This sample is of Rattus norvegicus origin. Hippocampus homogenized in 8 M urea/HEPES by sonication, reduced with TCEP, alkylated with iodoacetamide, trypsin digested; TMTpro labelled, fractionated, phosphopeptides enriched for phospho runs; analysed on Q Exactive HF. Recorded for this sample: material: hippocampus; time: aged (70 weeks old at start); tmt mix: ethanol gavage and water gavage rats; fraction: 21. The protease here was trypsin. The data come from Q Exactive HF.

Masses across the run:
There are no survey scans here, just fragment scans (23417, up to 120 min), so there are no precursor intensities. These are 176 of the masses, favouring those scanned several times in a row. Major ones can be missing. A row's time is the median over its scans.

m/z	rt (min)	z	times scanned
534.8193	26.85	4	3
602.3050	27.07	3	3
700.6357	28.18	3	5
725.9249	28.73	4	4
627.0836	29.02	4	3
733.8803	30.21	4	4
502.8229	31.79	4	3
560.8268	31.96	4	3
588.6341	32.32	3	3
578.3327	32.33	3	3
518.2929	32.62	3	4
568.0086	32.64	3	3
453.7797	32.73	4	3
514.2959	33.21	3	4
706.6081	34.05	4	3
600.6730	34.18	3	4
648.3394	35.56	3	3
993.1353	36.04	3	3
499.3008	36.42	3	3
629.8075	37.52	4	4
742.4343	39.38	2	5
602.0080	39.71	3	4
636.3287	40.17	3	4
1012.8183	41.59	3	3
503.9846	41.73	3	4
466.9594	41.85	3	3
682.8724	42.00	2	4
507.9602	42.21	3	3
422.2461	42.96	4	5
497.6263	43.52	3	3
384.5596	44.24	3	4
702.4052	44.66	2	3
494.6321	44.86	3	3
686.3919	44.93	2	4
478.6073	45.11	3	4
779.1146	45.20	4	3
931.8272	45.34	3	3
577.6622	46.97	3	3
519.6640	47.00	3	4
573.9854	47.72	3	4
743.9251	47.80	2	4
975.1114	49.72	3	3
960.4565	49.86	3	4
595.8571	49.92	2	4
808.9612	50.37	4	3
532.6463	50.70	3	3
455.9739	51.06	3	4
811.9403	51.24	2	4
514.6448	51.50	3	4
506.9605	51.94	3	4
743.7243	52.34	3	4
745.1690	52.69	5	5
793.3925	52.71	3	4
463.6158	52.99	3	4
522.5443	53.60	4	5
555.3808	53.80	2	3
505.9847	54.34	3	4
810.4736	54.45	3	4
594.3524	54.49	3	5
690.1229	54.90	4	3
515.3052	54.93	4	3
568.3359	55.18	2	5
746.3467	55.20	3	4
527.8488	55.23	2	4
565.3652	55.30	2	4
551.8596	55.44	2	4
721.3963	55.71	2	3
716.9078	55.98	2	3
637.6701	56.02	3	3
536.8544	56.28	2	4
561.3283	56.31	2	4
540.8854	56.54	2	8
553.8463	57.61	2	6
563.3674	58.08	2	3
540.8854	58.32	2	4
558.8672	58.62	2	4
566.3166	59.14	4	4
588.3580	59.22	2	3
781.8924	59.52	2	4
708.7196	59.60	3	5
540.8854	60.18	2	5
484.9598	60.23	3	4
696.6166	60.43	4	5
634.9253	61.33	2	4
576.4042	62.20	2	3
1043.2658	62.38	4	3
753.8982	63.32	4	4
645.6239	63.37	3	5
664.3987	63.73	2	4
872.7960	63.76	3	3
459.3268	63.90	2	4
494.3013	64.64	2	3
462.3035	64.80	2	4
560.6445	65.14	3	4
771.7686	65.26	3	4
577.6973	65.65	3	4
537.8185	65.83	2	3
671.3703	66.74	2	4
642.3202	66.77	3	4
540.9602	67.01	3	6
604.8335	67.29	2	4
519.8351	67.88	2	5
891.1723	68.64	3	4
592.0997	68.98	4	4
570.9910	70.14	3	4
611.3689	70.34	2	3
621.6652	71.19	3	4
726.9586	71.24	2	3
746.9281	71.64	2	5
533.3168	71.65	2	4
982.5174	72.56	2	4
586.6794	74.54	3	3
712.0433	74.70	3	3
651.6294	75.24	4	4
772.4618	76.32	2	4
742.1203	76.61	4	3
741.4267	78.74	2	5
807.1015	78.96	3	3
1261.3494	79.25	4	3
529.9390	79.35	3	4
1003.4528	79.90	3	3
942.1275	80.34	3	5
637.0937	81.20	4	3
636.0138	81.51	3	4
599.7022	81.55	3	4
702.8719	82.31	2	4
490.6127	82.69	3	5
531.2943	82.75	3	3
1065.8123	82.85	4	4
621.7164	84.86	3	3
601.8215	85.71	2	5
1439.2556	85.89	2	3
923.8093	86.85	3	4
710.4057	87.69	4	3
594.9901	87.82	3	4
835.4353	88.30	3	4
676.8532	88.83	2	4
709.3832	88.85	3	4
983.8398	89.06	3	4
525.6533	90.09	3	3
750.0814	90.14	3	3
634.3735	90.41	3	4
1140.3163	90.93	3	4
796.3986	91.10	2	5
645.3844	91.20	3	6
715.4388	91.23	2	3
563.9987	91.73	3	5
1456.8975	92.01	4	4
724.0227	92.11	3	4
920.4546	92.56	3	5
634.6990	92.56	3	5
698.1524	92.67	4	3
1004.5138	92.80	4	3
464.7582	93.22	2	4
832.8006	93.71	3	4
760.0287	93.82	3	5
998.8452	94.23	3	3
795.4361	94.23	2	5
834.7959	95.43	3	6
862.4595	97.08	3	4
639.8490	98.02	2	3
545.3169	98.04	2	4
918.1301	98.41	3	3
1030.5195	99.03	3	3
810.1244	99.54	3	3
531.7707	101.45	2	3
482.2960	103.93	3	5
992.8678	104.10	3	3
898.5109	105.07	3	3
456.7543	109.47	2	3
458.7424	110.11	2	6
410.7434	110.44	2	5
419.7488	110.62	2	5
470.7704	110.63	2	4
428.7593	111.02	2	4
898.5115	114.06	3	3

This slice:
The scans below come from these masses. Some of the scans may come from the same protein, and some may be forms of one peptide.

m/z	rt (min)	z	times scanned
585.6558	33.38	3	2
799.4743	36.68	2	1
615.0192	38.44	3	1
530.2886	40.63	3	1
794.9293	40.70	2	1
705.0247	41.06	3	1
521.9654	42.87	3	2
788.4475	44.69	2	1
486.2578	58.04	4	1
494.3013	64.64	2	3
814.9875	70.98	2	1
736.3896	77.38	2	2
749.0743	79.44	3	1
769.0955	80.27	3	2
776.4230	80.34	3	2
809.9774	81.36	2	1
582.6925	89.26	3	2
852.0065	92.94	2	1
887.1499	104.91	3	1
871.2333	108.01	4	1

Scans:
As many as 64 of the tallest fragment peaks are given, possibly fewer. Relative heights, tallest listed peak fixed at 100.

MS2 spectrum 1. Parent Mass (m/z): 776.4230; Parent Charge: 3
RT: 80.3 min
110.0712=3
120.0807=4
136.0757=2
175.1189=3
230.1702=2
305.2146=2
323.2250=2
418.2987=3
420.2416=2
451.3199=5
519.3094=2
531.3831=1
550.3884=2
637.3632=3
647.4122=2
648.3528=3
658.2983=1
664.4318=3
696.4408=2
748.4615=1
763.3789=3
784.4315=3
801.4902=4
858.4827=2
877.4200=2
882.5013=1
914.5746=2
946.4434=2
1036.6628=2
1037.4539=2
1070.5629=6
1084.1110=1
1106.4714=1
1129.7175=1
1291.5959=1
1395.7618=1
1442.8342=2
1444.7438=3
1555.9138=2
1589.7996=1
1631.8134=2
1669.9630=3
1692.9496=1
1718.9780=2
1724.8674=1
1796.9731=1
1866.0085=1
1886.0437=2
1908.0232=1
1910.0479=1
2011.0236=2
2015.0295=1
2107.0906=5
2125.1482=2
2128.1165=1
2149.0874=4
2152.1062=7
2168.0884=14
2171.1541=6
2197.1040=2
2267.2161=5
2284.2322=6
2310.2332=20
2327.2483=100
Putative peptide: unassigned

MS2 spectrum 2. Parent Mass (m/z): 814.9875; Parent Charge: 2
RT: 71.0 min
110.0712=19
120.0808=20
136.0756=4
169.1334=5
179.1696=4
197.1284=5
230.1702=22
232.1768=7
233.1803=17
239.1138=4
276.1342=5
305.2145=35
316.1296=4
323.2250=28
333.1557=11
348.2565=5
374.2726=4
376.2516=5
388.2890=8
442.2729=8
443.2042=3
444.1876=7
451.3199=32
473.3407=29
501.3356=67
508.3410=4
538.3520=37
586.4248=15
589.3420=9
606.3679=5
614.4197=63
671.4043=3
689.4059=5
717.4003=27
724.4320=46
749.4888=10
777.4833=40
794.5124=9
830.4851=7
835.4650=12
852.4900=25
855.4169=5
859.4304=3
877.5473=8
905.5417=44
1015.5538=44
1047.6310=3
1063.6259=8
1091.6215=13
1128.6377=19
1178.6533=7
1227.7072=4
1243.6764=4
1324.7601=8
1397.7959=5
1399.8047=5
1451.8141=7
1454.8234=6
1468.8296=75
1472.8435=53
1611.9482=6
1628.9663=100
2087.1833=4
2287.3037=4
Putative peptide: (+304.21)-PVIYQWSK(+304.21)
Match probability: 99%
Lower-ranked matches: none found
Protein: Leucine-rich glioma-inactivated protein 1 (Lgi1, Q8K4Y5)
Peak identities:
precursor: 1628.9663
b2: 501.3356
b3: 614.4197
y3: 724.4320
b5: 905.5417
y5: 1015.5538
b4: 777.4833
y2: 538.3520
tag ion: 305.2145
y1: 451.3199
a2: 473.3407
y4: 852.4900
y6: 1128.6377
a3: 586.4248
b6: 1091.6215
y4-NH3: 835.4650
a4: 749.4888
a5: 877.5473
a6: 1063.6259
b7: 1178.6533
imm(Y): 136.0756
a1: 374.2726
y7: 1227.7072

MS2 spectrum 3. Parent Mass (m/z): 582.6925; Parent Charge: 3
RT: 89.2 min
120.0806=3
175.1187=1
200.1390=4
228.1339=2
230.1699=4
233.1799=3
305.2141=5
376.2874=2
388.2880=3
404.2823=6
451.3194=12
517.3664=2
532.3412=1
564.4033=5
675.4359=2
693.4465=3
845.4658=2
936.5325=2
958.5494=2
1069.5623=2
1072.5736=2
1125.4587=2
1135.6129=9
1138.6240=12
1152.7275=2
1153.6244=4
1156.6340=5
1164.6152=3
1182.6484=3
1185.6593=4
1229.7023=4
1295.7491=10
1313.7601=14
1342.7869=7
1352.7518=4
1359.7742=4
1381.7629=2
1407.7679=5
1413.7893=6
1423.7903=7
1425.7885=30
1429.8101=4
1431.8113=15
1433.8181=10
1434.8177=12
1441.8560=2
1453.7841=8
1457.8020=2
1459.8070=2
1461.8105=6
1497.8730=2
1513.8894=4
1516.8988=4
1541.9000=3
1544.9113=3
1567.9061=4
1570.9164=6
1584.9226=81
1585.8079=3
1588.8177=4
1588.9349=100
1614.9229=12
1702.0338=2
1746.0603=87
Putative peptide: (+304.21)-VIGTLLGTVDK(+304.21) and a sodium ion in place of a proton (+21.982 Da), position not fixed by the fragments
Match probability: 40%
Lower-ranked matches: none found
Protein: Eukaryotic translation initiation factor 3 subunit F (Eif3f, D4AC36), if the peptide is right
Peak identities:
precursor: 1746.0603
y1: 451.3194
b10: 1295.7491
y10: 1342.7869
b1: 404.2823
tag ion: 305.2141
y9: 1229.7023
a1: 376.2874
b4: 675.4359
y6: 958.5494
b2: 517.3664
y5: 845.4658

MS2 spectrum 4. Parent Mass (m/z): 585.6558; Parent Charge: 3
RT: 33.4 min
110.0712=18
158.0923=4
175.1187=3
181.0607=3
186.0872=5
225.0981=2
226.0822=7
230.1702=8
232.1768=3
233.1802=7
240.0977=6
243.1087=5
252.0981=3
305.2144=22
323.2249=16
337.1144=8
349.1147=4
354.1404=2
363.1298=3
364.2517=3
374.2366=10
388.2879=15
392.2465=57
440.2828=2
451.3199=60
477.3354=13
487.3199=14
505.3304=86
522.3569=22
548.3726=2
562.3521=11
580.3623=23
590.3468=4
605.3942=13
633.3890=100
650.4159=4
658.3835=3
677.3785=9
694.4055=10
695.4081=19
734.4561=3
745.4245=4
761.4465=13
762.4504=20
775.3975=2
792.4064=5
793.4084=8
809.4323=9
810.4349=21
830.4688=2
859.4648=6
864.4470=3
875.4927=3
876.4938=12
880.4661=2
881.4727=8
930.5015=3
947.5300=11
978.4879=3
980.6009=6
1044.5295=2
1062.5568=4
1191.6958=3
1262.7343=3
Putative peptide: (+304.21)-SLQQNADNEK(+304.21)
Match probability: 99%
Lower-ranked matches: none found
Protein: Receptor-type tyrosine-protein phosphatase N2 (Ptprn2, Q63475)
Peak identities:
b3: 633.3890
b2: 505.3304
y1: 451.3199
b1: 392.2465
y2: 580.3623
tag ion: 305.2144
b2-H2O: 487.3199
a2: 477.3354
b4: 761.4465
a3: 605.3942
y2-H2O: 562.3521
y3: 694.4055
y4: 809.4323
y3-NH3: 677.3785
internal QN: 243.1087
y4-NH3: 792.4064
internal NA: 186.0872
internal NA-CO: 158.0923
a1: 364.2517
b5: 875.4927
y5: 880.4661
b7-NH3: 1044.5295

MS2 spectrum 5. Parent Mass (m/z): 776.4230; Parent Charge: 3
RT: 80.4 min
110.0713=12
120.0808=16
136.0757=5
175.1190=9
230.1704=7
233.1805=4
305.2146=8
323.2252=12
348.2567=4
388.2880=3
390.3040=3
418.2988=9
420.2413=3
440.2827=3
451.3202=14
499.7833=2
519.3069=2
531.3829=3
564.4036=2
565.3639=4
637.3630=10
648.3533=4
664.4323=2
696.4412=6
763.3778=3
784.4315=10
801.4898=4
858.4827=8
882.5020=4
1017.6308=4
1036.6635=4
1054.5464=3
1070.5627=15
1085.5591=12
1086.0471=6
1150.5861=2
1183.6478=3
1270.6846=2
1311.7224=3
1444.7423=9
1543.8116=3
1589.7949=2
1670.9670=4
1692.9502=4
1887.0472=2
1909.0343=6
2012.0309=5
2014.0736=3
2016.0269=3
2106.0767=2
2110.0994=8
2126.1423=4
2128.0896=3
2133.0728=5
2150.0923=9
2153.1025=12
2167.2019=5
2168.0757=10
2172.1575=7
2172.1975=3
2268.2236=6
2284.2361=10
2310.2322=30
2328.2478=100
Putative peptide: (+304.21)-DTDVEYLEIARPPLTLR with a sodium ion in place of a proton (+21.982 Da); the site is not settled
Match probability: 40%
Lower-ranked matches: none found
Protein: Leucine-rich glioma-inactivated protein 1 (Lgi1, Q8K4Y5), if the peptide is right
Peak identities:
y1: 175.1190
tag ion: 305.2146
y6: 696.4412
imm(Y): 136.0757
y9: 1036.6635
b1: 420.2413

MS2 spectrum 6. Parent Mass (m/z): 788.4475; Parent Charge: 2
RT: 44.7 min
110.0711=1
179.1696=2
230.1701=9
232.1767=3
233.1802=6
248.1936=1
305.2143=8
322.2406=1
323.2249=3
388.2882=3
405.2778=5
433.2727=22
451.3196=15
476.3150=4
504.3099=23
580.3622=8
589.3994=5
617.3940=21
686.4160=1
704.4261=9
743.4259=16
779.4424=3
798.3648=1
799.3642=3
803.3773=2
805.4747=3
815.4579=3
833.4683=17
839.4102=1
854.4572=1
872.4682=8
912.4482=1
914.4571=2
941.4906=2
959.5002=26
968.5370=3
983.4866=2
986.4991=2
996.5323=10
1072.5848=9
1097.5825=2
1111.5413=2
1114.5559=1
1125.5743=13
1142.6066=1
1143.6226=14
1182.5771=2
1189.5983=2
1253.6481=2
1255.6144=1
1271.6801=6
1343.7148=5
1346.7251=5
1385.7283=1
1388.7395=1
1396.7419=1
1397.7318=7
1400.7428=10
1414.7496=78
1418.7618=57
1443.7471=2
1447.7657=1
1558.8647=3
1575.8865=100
Putative peptide: (+304.21)-QAISEYEK(+304.21)
Match probability: 99%
Lower-ranked matches: none found
Protein: Microtubule-associated protein 9 (Map9, D3ZAG3)
Peak identities:
precursor: 1575.8865
y5: 959.5002
b2: 504.3099
b1: 433.2727
b3: 617.3940
b5: 833.4683
y3: 743.4259
y1: 451.3196
y7: 1143.6226
b7: 1125.5743
b6: 996.5323
y6: 1072.5848
b4: 704.4261
y2: 580.3622
tag ion: 305.2143
y4: 872.4682
a3: 589.3994
a1: 405.2778
a2: 476.3150
precursor-H2O^2: 779.4424
b5-H2O: 815.4579
a5: 805.4747
a6: 968.5370
y5-H2O: 941.4906
a7: 1097.5825
y4-H2O: 854.4572
b4-H2O: 686.4160

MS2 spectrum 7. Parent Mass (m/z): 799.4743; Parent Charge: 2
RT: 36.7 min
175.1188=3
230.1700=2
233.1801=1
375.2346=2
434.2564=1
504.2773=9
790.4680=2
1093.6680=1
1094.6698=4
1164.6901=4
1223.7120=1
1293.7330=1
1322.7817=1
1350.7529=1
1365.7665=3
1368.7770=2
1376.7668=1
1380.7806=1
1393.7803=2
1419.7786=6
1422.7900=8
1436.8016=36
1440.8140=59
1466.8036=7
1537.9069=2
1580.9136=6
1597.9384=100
Putative peptide: (+304.21)-ELK(+304.21)DEVTR
Match probability: 90%
Lower-ranked matches: none found
Protein: Kinesin-like protein KIF1A (Kif1a, F1M4A4)
Peak identities:
precursor: 1597.9384
y4: 504.2773
b4: 1094.6698
y7: 1164.6901
y1: 175.1188
precursor-H2O^2: 790.4680
y3: 375.2346
b1: 434.2564
b6: 1322.7817
b5: 1223.7120

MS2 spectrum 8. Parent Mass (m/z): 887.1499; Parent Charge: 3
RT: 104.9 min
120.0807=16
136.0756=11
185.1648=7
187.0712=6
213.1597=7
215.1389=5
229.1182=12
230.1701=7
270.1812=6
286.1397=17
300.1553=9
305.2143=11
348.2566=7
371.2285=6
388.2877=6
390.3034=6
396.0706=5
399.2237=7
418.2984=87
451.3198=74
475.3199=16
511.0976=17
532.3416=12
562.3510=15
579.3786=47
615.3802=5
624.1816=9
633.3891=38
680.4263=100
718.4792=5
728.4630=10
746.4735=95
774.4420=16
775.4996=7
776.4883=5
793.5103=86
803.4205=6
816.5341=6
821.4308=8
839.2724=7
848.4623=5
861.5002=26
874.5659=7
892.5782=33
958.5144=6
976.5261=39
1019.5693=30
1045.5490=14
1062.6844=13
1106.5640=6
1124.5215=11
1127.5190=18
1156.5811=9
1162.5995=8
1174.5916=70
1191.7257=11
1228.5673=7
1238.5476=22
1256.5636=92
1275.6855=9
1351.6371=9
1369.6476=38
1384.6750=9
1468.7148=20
Putative peptide: (+304.21)-LGGTIDDC(+47.98)ELVEGLVLTQK(+304.21)
Match probability: 90%
Lower-ranked matches: none found
Protein: T-complex protein 1 subunit delta (Cct4, Q7TPB1)
Peak identities:
y3: 680.4263
b5: 746.4735
b9: 1256.5636
b1: 418.2984
y4: 793.5103
y1: 451.3198
y2: 579.3786
b7: 976.5261
b4: 633.3891
b10: 1369.6476
y5: 892.5782
b6: 861.5002
b9-H2O: 1238.5476
b11: 1468.7148
b8: 1127.5190
internal VEG: 286.1397
internal DDC(+47.98)E: 511.0976
b2: 475.3199
y2-NH3: 562.3510
y7: 1062.6844
internal ID: 229.1182
b3: 532.3416
tag ion: 305.2143
y8: 1191.7257
b5-H2O: 728.4630
b10-H2O: 1351.6371
internal EGL: 300.1553
y5-H2O: 874.5659
internal LV-CO: 185.1648
internal LV: 213.1597
y4-H2O: 775.4996
a9: 1228.5673
internal LVEG: 399.2237
b7-H2O: 958.5144
a1: 390.3034
internal EG: 187.0712
internal GLV: 270.1812
b4-H2O: 615.3802
a5: 718.4792
internal DC(+47.98)E: 396.0706
y4-NH3: 776.4883
internal TI: 215.1389

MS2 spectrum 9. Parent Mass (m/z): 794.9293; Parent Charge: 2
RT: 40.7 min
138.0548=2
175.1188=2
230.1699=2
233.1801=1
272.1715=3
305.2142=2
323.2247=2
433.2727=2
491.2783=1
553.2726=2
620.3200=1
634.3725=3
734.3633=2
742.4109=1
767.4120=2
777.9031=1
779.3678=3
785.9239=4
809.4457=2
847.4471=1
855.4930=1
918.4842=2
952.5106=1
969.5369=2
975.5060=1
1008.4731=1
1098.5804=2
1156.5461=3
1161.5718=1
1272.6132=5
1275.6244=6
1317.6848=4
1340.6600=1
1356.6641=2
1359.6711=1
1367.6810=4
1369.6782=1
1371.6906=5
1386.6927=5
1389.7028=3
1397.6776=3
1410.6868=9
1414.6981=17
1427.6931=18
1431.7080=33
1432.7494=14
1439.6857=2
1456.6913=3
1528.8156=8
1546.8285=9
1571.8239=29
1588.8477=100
Putative peptide: (+304.21)-GEENLAGWRPR
Match probability: 90%
Lower-ranked matches: none found
Protein: Kinesin-like protein KIF1A (Kif1a, F1M4A4) (or a close relative)
Peak identities:
precursor: 1588.8477
precursor-H2O^2: 785.9239
b9: 1317.6848
y2: 272.1715
y8: 969.5369
y9: 1098.5804
b4: 734.3633
y1: 175.1188
tag ion: 305.2142
b6: 918.4842
b3: 620.3200
b2: 491.2783
y8-NH3: 952.5106
b5: 847.4471
b7: 975.5060
y6: 742.4109
y7: 855.4930

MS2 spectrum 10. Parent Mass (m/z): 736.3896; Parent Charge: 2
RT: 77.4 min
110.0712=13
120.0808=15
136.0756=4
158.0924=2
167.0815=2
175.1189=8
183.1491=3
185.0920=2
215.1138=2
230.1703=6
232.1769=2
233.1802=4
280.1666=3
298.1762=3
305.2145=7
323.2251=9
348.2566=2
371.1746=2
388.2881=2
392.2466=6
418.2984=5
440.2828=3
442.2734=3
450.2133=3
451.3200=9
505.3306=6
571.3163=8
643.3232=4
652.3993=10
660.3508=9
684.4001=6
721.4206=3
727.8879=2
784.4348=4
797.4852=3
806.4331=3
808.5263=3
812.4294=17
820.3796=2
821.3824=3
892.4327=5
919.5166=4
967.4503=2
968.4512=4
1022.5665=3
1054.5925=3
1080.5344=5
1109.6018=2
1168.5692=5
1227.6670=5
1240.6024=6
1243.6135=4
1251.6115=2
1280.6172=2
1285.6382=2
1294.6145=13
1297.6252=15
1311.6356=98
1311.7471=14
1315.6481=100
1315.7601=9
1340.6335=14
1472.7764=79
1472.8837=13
Putative peptide: (+304.21)-SLFC(+57.02)PLSMGR
Match probability: 99%
Lower-ranked matches: none found
Protein: SH2 domain containing 5 (Sh2d5, A0A096MJD8)
Peak identities:
b4: 812.4294
imm(F): 120.0808
b3: 652.3993
y6: 660.3508
y1: 175.1189
tag ion: 305.2145
b1: 392.2466
b2: 505.3306
y9: 1080.5344
a4: 784.4348
y6-NH3: 643.3232
b6: 1022.5665
y4: 450.2133
y1-NH3: 158.0924
y7: 820.3796
y2-NH3: 215.1138
b7: 1109.6018
y8: 967.4503

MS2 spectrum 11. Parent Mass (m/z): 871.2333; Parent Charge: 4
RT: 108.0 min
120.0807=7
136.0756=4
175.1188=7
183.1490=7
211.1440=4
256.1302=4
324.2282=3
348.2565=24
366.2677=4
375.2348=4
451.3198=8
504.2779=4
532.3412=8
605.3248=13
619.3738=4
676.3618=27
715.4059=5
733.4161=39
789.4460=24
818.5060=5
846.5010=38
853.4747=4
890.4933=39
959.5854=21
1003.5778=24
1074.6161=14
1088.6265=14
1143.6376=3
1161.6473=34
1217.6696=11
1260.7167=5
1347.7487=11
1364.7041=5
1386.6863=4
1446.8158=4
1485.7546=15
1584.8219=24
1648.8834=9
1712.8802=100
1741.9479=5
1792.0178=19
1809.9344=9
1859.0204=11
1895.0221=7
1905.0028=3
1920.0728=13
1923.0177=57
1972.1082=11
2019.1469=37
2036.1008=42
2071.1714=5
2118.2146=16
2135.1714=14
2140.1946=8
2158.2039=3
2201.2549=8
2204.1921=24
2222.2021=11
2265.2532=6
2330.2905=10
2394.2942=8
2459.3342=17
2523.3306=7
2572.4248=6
Putative peptide: none found

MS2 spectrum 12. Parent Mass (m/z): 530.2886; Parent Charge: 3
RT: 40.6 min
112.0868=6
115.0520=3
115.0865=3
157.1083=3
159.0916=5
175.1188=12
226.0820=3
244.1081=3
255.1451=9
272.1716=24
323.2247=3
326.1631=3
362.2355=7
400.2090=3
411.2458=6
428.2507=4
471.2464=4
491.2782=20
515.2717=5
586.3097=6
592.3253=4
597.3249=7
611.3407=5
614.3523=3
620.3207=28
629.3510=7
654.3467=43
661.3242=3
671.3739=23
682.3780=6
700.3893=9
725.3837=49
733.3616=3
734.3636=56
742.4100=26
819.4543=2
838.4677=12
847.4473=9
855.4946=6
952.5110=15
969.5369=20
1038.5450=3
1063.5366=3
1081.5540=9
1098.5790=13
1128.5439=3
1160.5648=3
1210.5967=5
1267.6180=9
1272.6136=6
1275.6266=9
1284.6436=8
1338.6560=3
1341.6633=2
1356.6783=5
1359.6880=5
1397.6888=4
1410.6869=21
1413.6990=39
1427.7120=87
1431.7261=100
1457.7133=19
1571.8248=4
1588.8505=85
Same neutral mass as scan 9, at another charge and at about the same time. Recurring here: scan 9's b4, b5, y1, y2, y6, y7, y8 and y9.
Putative peptide: (+304.21)-GEENLAGWRPR
Match probability: 99%
Lower-ranked matches: none found
Protein: Kinesin-like protein KIF1A (Kif1a, F1M4A4) (or a close relative)
Peak identities:
precursor: 1588.8505
b4: 734.3636
y6-NH3: 725.3837
y5-NH3: 654.3467
b3: 620.3207
y6: 742.4100
y2: 272.1716
y5: 671.3739
y8: 969.5369
b2: 491.2782
y8-NH3: 952.5110
y9: 1098.5790
y1: 175.1188
y7-NH3: 838.4677
b5: 847.4473
y2-NH3: 255.1451
y9-NH3: 1081.5540
b1: 362.2355
y4-NH3: 597.3249
y3-NH3: 411.2458
imm(R-NH3): 112.0868
y7: 855.4946
imm(W): 159.0916
y10-NH3: 1210.5967
a3: 592.3253
internal AGWR: 471.2464
y7^2: 428.2507
y4: 614.3523
internal GW: 244.1081
y1-H2O: 157.1083
internal GWR: 400.2090
a5: 819.4543

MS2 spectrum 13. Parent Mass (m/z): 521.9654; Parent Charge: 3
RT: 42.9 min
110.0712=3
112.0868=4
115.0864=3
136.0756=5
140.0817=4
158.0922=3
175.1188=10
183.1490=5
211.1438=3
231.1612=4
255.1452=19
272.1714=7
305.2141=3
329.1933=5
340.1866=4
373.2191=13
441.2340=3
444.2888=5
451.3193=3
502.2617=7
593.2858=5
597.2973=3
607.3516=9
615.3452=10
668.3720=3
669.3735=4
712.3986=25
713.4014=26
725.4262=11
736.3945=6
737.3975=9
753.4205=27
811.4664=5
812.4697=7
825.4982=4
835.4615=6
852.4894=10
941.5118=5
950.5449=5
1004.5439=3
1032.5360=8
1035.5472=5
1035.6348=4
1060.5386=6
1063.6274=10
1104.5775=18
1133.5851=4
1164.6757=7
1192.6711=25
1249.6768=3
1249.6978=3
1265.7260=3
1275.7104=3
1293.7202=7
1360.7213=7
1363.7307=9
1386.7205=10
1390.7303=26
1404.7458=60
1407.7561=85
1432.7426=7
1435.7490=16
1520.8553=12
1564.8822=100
Putative peptide: (+304.21)-RYEVPLETPR
Match probability: 99%
Lower-ranked matches: none found
Protein: Lysosomal alpha-glucosidase (Gaa, Q6P7A9)
Peak identities:
b3: 753.4205
y6: 712.3986
y2-NH3: 255.1452
y3: 373.2191
a3: 725.4262
b4: 852.4894
y5: 615.3452
y1: 175.1188
b2-NH3: 607.3516
y2: 272.1714
y4: 502.2617
b3-NH3: 736.3945
b4-NH3: 835.4615
imm(Y): 136.0756
y7: 811.4664
imm(R-NH3): 112.0868
b1^2: 231.1612
internal PLE: 340.1866
y1-NH3: 158.0922
tag ion: 305.2141
internal PLET: 441.2340

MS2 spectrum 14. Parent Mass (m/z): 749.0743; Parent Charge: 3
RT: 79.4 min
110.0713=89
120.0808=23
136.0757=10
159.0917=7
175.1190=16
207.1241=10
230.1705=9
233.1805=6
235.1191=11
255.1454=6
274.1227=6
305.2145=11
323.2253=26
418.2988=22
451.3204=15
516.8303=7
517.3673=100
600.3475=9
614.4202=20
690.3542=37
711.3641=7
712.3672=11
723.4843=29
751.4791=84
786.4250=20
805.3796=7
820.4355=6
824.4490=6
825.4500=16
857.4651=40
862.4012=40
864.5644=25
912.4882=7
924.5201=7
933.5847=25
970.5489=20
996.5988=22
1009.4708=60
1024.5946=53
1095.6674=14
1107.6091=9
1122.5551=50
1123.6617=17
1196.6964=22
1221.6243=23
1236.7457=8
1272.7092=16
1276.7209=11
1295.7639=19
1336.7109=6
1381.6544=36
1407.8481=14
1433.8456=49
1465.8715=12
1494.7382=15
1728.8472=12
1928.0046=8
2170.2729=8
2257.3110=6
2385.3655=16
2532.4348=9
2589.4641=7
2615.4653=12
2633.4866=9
Putative peptide: (+304.21)-LVPHLC(+57.02)VLFGDSNSQVR
Match probability: 99%
Lower-ranked matches: none found
Protein: Cytoplasmic linker associated protein 2 (Clasp2, A0A8I5ZKF9)
Peak identities:
b2: 517.3673
imm(H): 110.0713
b4: 751.4791
y9: 1009.4708
b6: 1024.5946
y10: 1122.5551
y8: 862.4012
y6: 690.3542
y12: 1381.6544
a4: 723.4843
b5: 864.5644
imm(F): 120.0808
y11: 1221.6243
a6: 996.5988
b1: 418.2988
b3: 614.4202
b7: 1123.6617
y1: 175.1190
y13: 1494.7382
a7: 1095.6674
y15: 1728.8472
internal PH: 235.1191
tag ion: 305.2145
internal PH-CO: 207.1241
b8: 1236.7457
y7: 805.3796
internal LC(+57.02): 274.1227

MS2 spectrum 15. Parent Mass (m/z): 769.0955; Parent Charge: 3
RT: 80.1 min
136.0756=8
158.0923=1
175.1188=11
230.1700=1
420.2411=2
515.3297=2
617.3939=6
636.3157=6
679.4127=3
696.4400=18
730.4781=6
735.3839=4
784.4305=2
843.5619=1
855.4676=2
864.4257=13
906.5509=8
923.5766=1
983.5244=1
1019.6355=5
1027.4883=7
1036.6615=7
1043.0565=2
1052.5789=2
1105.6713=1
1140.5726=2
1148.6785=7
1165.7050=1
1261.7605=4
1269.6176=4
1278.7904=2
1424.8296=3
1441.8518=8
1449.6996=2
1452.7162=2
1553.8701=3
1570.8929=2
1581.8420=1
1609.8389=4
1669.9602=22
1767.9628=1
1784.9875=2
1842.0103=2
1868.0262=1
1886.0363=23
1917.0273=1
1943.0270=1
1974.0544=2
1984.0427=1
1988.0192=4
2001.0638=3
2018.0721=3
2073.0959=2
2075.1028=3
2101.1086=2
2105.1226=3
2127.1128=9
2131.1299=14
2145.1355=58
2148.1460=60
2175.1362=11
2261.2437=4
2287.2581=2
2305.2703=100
Putative peptide: (+304.21)-DTDVEYLEIARPPLTLR
Match probability: 99%
Lower-ranked matches: none found
Protein: Leucine-rich glioma-inactivated protein 1 (Lgi1, Q8K4Y5)
Peak identities:
precursor: 2305.2703
y16: 1886.0363
y14: 1669.9602
y6: 696.4400
b5: 864.4257
y1: 175.1188
y12: 1441.8518
imm(Y): 136.0756
y8-NH3: 906.5509
b6: 1027.4883
y10-NH3: 1148.6785
y9: 1036.6615
b3: 636.3157
y9-NH3: 1019.6355
b4: 735.3839
y11-NH3: 1261.7605
b11: 1609.8389
b8: 1269.6176
b15: 2018.0721
y12-NH3: 1424.8296
b15-NH3: 2001.0638
y6-NH3: 679.4127
y13-NH3: 1553.8701
b1: 420.2411
y13: 1570.8929
b7: 1140.5726
y15: 1784.9875
y11: 1278.7904
y10: 1165.7050
y8: 923.5766
y16-H2O: 1868.0262
y15-NH3: 1767.9628
y1-NH3: 158.0923
b14: 1917.0273
a11: 1581.8420

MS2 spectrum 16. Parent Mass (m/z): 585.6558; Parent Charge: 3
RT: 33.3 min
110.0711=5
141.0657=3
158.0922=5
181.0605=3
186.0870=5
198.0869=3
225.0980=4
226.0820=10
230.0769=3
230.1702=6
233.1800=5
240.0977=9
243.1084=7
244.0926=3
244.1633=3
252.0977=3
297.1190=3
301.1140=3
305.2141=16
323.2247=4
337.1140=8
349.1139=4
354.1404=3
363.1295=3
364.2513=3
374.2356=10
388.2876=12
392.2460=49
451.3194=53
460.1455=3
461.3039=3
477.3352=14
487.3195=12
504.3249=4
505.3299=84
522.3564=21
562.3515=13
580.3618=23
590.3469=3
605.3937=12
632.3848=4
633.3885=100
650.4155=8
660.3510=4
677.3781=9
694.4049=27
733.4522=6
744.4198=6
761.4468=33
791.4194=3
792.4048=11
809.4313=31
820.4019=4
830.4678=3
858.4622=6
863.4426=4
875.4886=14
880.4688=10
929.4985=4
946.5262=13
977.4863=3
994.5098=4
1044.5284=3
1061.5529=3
Same precursor as scan 4 and at about the same time. The peaks in common include scan 4's b3, b4, b5, y1, y2, y3, y4 and y5.
Putative peptide: (+304.21)-SLQQNADNEK(+304.21)
Match probability: 99%
Lower-ranked matches: none found
Protein: Receptor-type tyrosine-protein phosphatase N2 (Ptprn2, Q63475)
Peak identities:
b3: 633.3885
b2: 505.3299
y1: 451.3194
b1: 392.2460
b4: 761.4468
y4: 809.4313
y3: 694.4049
y2: 580.3618
tag ion: 305.2141
b5: 875.4886
a2: 477.3352
y2-H2O: 562.3515
b6: 946.5262
b2-H2O: 487.3195
a3: 605.3937
y4-NH3: 792.4048
y5: 880.4688
internal NE-H2O: 226.0820
y3-NH3: 677.3781
internal QN: 243.1084
b5-NH3: 858.4622
a4: 733.4522
b4-NH3: 744.4198
internal NA: 186.0870
internal NA-CO: 158.0922
y5-NH3: 863.4426
y6: 994.5098
b6-NH3: 929.4985
y6-NH3: 977.4863
b7: 1061.5529
y4-H2O: 791.4194
internal NE: 244.0926
a1: 364.2513
internal DN: 230.0769
b7-NH3: 1044.5284
internal NAD: 301.1140

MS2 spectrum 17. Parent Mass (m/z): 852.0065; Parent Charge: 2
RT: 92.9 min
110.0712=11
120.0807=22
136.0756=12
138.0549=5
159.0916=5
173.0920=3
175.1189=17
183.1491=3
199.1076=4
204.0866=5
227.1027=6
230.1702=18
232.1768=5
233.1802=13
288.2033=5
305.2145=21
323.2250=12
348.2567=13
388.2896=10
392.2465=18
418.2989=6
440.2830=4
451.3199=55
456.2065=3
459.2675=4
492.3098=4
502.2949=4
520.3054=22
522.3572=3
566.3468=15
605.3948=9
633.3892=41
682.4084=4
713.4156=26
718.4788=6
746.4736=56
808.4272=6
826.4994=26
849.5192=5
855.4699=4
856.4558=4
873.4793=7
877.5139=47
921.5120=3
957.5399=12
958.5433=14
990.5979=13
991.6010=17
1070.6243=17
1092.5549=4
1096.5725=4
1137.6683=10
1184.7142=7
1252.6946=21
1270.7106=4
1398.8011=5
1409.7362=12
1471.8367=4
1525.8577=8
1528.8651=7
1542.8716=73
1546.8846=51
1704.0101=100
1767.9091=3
Putative peptide: (+304.21)-SQLLMLFDK(+304.21)
Match probability: 99%
Lower-ranked matches: none found
Protein: GATOR complex protein NPRL3 (Nprl3, A0A8I6AV56)
Peak identities:
b4: 746.4736
y1: 451.3199
b5: 877.5139
b3: 633.3892
y3: 713.4156
y4: 826.4994
imm(F): 120.0807
b2: 520.3054
tag ion: 305.2145
b8: 1252.6946
b1: 392.2465
y6: 1070.6243
b6+i: 991.6010
y2: 566.3468
b6: 990.5979
y5: 957.5399
b7: 1137.6683
a3: 605.3948
a4: 718.4788
a5: 849.5192
a2: 492.3098
b2-H2O: 502.2949

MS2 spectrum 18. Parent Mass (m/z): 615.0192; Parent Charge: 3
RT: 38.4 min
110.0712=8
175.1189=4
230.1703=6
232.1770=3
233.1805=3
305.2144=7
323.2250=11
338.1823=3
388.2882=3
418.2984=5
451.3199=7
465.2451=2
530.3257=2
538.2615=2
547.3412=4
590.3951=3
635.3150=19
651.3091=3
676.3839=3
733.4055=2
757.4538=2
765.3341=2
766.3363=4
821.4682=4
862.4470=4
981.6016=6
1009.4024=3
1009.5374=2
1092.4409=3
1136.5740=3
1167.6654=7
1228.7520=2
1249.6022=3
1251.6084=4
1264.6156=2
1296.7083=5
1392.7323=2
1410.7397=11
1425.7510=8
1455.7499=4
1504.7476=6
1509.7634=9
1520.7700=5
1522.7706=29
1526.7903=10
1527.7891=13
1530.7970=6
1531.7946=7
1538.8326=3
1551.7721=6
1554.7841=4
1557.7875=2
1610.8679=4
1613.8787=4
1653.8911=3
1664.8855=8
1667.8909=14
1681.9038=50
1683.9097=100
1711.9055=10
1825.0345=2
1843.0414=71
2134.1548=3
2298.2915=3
Putative peptide: (+304.21)-LEEGESSSLRK(+304.21)
Match probability: 90%
Lower-ranked matches: none found
Protein: Conserved oligomeric Golgi complex subunit 3 (Cog3, A0ABK0LEZ8)
Peak identities:
precursor: 1843.0414
y10: 1425.7510
tag ion: 305.2144
y1: 451.3199
y8: 1167.6654
y6: 981.6016
y9: 1296.7083
b1: 418.2984
b5: 862.4470
b2: 547.3412
b3: 676.3839
y2-NH3: 590.3951
b4: 733.4055
b10: 1392.7323

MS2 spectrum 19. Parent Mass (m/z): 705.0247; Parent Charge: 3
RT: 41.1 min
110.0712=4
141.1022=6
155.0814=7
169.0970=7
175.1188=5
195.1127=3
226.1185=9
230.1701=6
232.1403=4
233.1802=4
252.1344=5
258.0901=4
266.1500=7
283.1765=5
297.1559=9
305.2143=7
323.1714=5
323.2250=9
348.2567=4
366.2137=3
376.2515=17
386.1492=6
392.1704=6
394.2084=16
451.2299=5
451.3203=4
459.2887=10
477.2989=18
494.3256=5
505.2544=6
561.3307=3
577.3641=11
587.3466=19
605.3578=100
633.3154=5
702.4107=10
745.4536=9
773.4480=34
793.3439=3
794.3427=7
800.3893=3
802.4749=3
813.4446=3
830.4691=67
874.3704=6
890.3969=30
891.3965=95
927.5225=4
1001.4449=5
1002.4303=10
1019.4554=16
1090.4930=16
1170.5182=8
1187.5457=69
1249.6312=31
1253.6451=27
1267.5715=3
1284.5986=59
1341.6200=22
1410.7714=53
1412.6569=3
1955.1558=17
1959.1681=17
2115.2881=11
Putative peptide: (+304.21)-ATQPAGPPAQPC(+57.02)QLC(+57.02)GR
Match probability: 99%
Lower-ranked matches: none found
Protein: Zinc finger protein 428 (Zfp428, D4A7Q6)
Peak identities:
b3: 605.3578
b6: 830.4691
b5: 773.4480
y7: 890.3969
b3-H2O: 587.3466
b2: 477.2989
b1: 376.2515
internal PPAQ: 394.2084
a3: 577.3641
b4: 702.4107
b2-H2O: 459.2887
internal QPA: 297.1559
a5: 745.4536
internal PAG: 226.1185
tag ion: 305.2143
internal PPA: 266.1500
y3: 392.1704
internal QPC(+57.02): 386.1492
y4: 505.2544
internal PAGP: 323.1714
y5: 633.3154
y1: 175.1188
internal GPP: 252.1344
a1: 348.2567
b7: 927.5225
y2: 232.1403
b6-NH3: 813.4446
a6: 802.4749
y6: 793.3439

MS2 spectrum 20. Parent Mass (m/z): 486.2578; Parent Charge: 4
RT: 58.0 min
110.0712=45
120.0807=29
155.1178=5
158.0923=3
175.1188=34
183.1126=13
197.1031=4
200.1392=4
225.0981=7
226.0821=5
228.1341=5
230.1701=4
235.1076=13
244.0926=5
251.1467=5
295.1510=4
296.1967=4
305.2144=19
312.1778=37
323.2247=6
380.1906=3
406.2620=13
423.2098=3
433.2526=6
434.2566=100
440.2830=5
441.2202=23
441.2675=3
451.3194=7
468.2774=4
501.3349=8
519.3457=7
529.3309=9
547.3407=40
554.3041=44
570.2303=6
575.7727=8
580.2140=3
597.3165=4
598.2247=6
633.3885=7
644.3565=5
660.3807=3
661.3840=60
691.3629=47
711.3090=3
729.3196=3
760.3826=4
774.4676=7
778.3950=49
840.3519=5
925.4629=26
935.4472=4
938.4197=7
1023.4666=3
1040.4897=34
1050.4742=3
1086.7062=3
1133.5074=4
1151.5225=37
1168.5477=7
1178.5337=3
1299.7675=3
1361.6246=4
Putative peptide: (+304.21)-ELNLQDFSHLEHR
Match probability: 99%
Lower-ranked matches: none found
Protein: Capping protein regulator and myosin 1 linker 1 (Carmil1, A0A8I6A2B1)
Peak identities:
b1: 434.2566
b3: 661.3840
y6: 778.3950
y5: 691.3629
imm(H): 110.0712
y4: 554.3041
b2: 547.3407
y2: 312.1778
y9-NH3: 1151.5225
y8: 1040.4897
y1: 175.1188
imm(F): 120.0807
y7: 925.4629
y3: 441.2202
tag ion: 305.2144
internal FS: 235.1076
a1: 406.2620
b2-H2O: 529.3309
y9-H2O^2: 575.7727
a3: 633.3885
internal SH: 225.0981
y9: 1168.5477
a2: 519.3457
b4: 774.4676
internal QD: 244.0926
internal LN: 228.1341
b3-NH3: 644.3565
internal SH-CO: 197.1031
internal LN-CO: 200.1392
y2-NH3: 295.1510
y6-H2O: 760.3826
internal HLE: 380.1906
y3-H2O: 423.2098
y1-NH3: 158.0923
y8-NH3: 1023.4666

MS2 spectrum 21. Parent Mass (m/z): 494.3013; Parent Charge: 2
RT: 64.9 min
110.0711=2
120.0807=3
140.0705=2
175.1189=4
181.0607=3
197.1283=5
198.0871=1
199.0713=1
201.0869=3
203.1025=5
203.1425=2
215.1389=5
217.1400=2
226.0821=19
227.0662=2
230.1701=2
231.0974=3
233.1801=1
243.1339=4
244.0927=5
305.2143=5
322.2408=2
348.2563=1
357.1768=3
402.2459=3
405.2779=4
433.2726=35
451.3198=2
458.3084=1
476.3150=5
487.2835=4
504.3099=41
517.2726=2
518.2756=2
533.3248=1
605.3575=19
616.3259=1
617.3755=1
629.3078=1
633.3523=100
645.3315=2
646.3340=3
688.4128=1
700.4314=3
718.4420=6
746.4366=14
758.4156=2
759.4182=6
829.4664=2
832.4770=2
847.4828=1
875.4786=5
Putative peptide: unknown

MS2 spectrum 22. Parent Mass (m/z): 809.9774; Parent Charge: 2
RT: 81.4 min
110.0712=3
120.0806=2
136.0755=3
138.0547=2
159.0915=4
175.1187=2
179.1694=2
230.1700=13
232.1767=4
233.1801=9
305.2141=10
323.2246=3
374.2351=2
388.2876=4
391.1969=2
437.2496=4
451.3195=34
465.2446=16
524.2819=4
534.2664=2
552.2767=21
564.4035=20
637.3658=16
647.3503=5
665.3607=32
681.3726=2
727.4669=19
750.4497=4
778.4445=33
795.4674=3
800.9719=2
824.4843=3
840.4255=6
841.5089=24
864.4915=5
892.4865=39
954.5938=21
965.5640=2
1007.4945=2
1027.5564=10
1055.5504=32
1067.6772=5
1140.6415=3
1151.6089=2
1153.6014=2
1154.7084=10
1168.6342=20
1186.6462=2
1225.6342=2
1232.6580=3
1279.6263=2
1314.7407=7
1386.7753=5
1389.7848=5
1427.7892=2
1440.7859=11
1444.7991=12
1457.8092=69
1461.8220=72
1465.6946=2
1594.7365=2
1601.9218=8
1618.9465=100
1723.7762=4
Putative peptide: (+304.21)-C(+57.02)SILNYLK(+304.21)
Match probability: 99%
Lower-ranked matches: none found
Protein: Glutamate--cysteine ligase catalytic subunit (Gclc, P19468)
Peak identities:
precursor: 1618.9465
b5: 892.4865
y1: 451.3195
b4: 778.4445
b3: 665.3607
b6: 1055.5504
y4: 841.5089
b2: 552.2767
y5: 954.5938
y2: 564.4035
b7: 1168.6342
y3: 727.4669
a3: 637.3658
b1: 465.2446
tag ion: 305.2141
a6: 1027.5564
y7: 1154.7084
b3-H2O: 647.3503
y6: 1067.6772
a5: 864.4915
a1: 437.2496
a2: 524.2819
a4: 750.4497
imm(Y): 136.0755
a7: 1140.6415
y4-NH3: 824.4843
precursor-H2O^2: 800.9719
b2-H2O: 534.2664
internal LNY: 391.1969
b7-NH3: 1151.6089

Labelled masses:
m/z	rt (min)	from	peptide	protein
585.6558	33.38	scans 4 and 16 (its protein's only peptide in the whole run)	(+304.21)-SLQQNADNEK(+304.21)	Ptprn2 (rests on one peptide)
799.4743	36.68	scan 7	(+304.21)-ELK(+304.21)DEVTR	Kif1a
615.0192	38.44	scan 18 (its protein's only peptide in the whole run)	(+304.21)-LEEGESSSLRK(+304.21)	Cog3 (rests on one peptide)
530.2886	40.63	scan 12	(+304.21)-GEENLAGWRPR	Kif1a (or a close relative)
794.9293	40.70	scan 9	(+304.21)-GEENLAGWRPR	Kif1a (or a close relative)
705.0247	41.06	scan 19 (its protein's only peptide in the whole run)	(+304.21)-ATQPAGPPAQPC(+57.02)QLC(+57.02)GR	Zfp428 (rests on one peptide)
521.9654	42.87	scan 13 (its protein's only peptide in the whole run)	(+304.21)-RYEVPLETPR	Gaa (rests on one peptide)
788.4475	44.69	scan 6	(+304.21)-QAISEYEK(+304.21)	Map9
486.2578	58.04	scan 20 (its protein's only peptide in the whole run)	(+304.21)-ELNLQDFSHLEHR	Carmil1 (rests on one peptide)
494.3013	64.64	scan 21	unknown	-
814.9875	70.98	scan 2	(+304.21)-PVIYQWSK(+304.21)	Lgi1
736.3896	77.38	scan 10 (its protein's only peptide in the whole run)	(+304.21)-SLFC(+57.02)PLSMGR	Sh2d5 (rests on one peptide)
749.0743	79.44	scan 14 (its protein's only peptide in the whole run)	(+304.21)-LVPHLC(+57.02)VLFGDSNSQVR	Clasp2 (rests on one peptide)
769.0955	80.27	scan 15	(+304.21)-DTDVEYLEIARPPLTLR	Lgi1
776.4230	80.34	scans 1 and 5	(+304.21)-DTDVEYLEIARPPLTLR plus a sodium ion in place of a proton (+21.982 Da), site not determined (only a guess)	Lgi1, if the peptide is right
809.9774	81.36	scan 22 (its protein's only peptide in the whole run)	(+304.21)-C(+57.02)SILNYLK(+304.21)	Gclc (rests on one peptide)
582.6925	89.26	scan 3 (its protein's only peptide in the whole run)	(+304.21)-VIGTLLGTVDK(+304.21) plus a sodium ion in place of a proton (+21.982 Da), site not determined (only a guess)	Eif3f, if the peptide is right (rests on one peptide)
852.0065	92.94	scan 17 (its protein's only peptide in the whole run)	(+304.21)-SQLLMLFDK(+304.21)	Nprl3 (rests on one peptide)
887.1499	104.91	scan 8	(+304.21)-LGGTIDDC(+47.98)ELVEGLVLTQK(+304.21)	Cct4
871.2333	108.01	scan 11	unknown	-

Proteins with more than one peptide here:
- Scans 2 and 15: 2 peptides of Leucine-rich glioma-inactivated protein 1 (Lgi1, Q8K4Y5). These scans cover residues 379-395 and 408-415 of its 557 residues. Scan 5 may belong here too.
- Scans 7, 9 and 12: 2 peptides of Kinesin-like protein KIF1A (Kif1a, F1M4A4). These scans cover residues 371-378 and 1374-1384 of its 1707 residues. 1 of the peptides could also come from a close relative.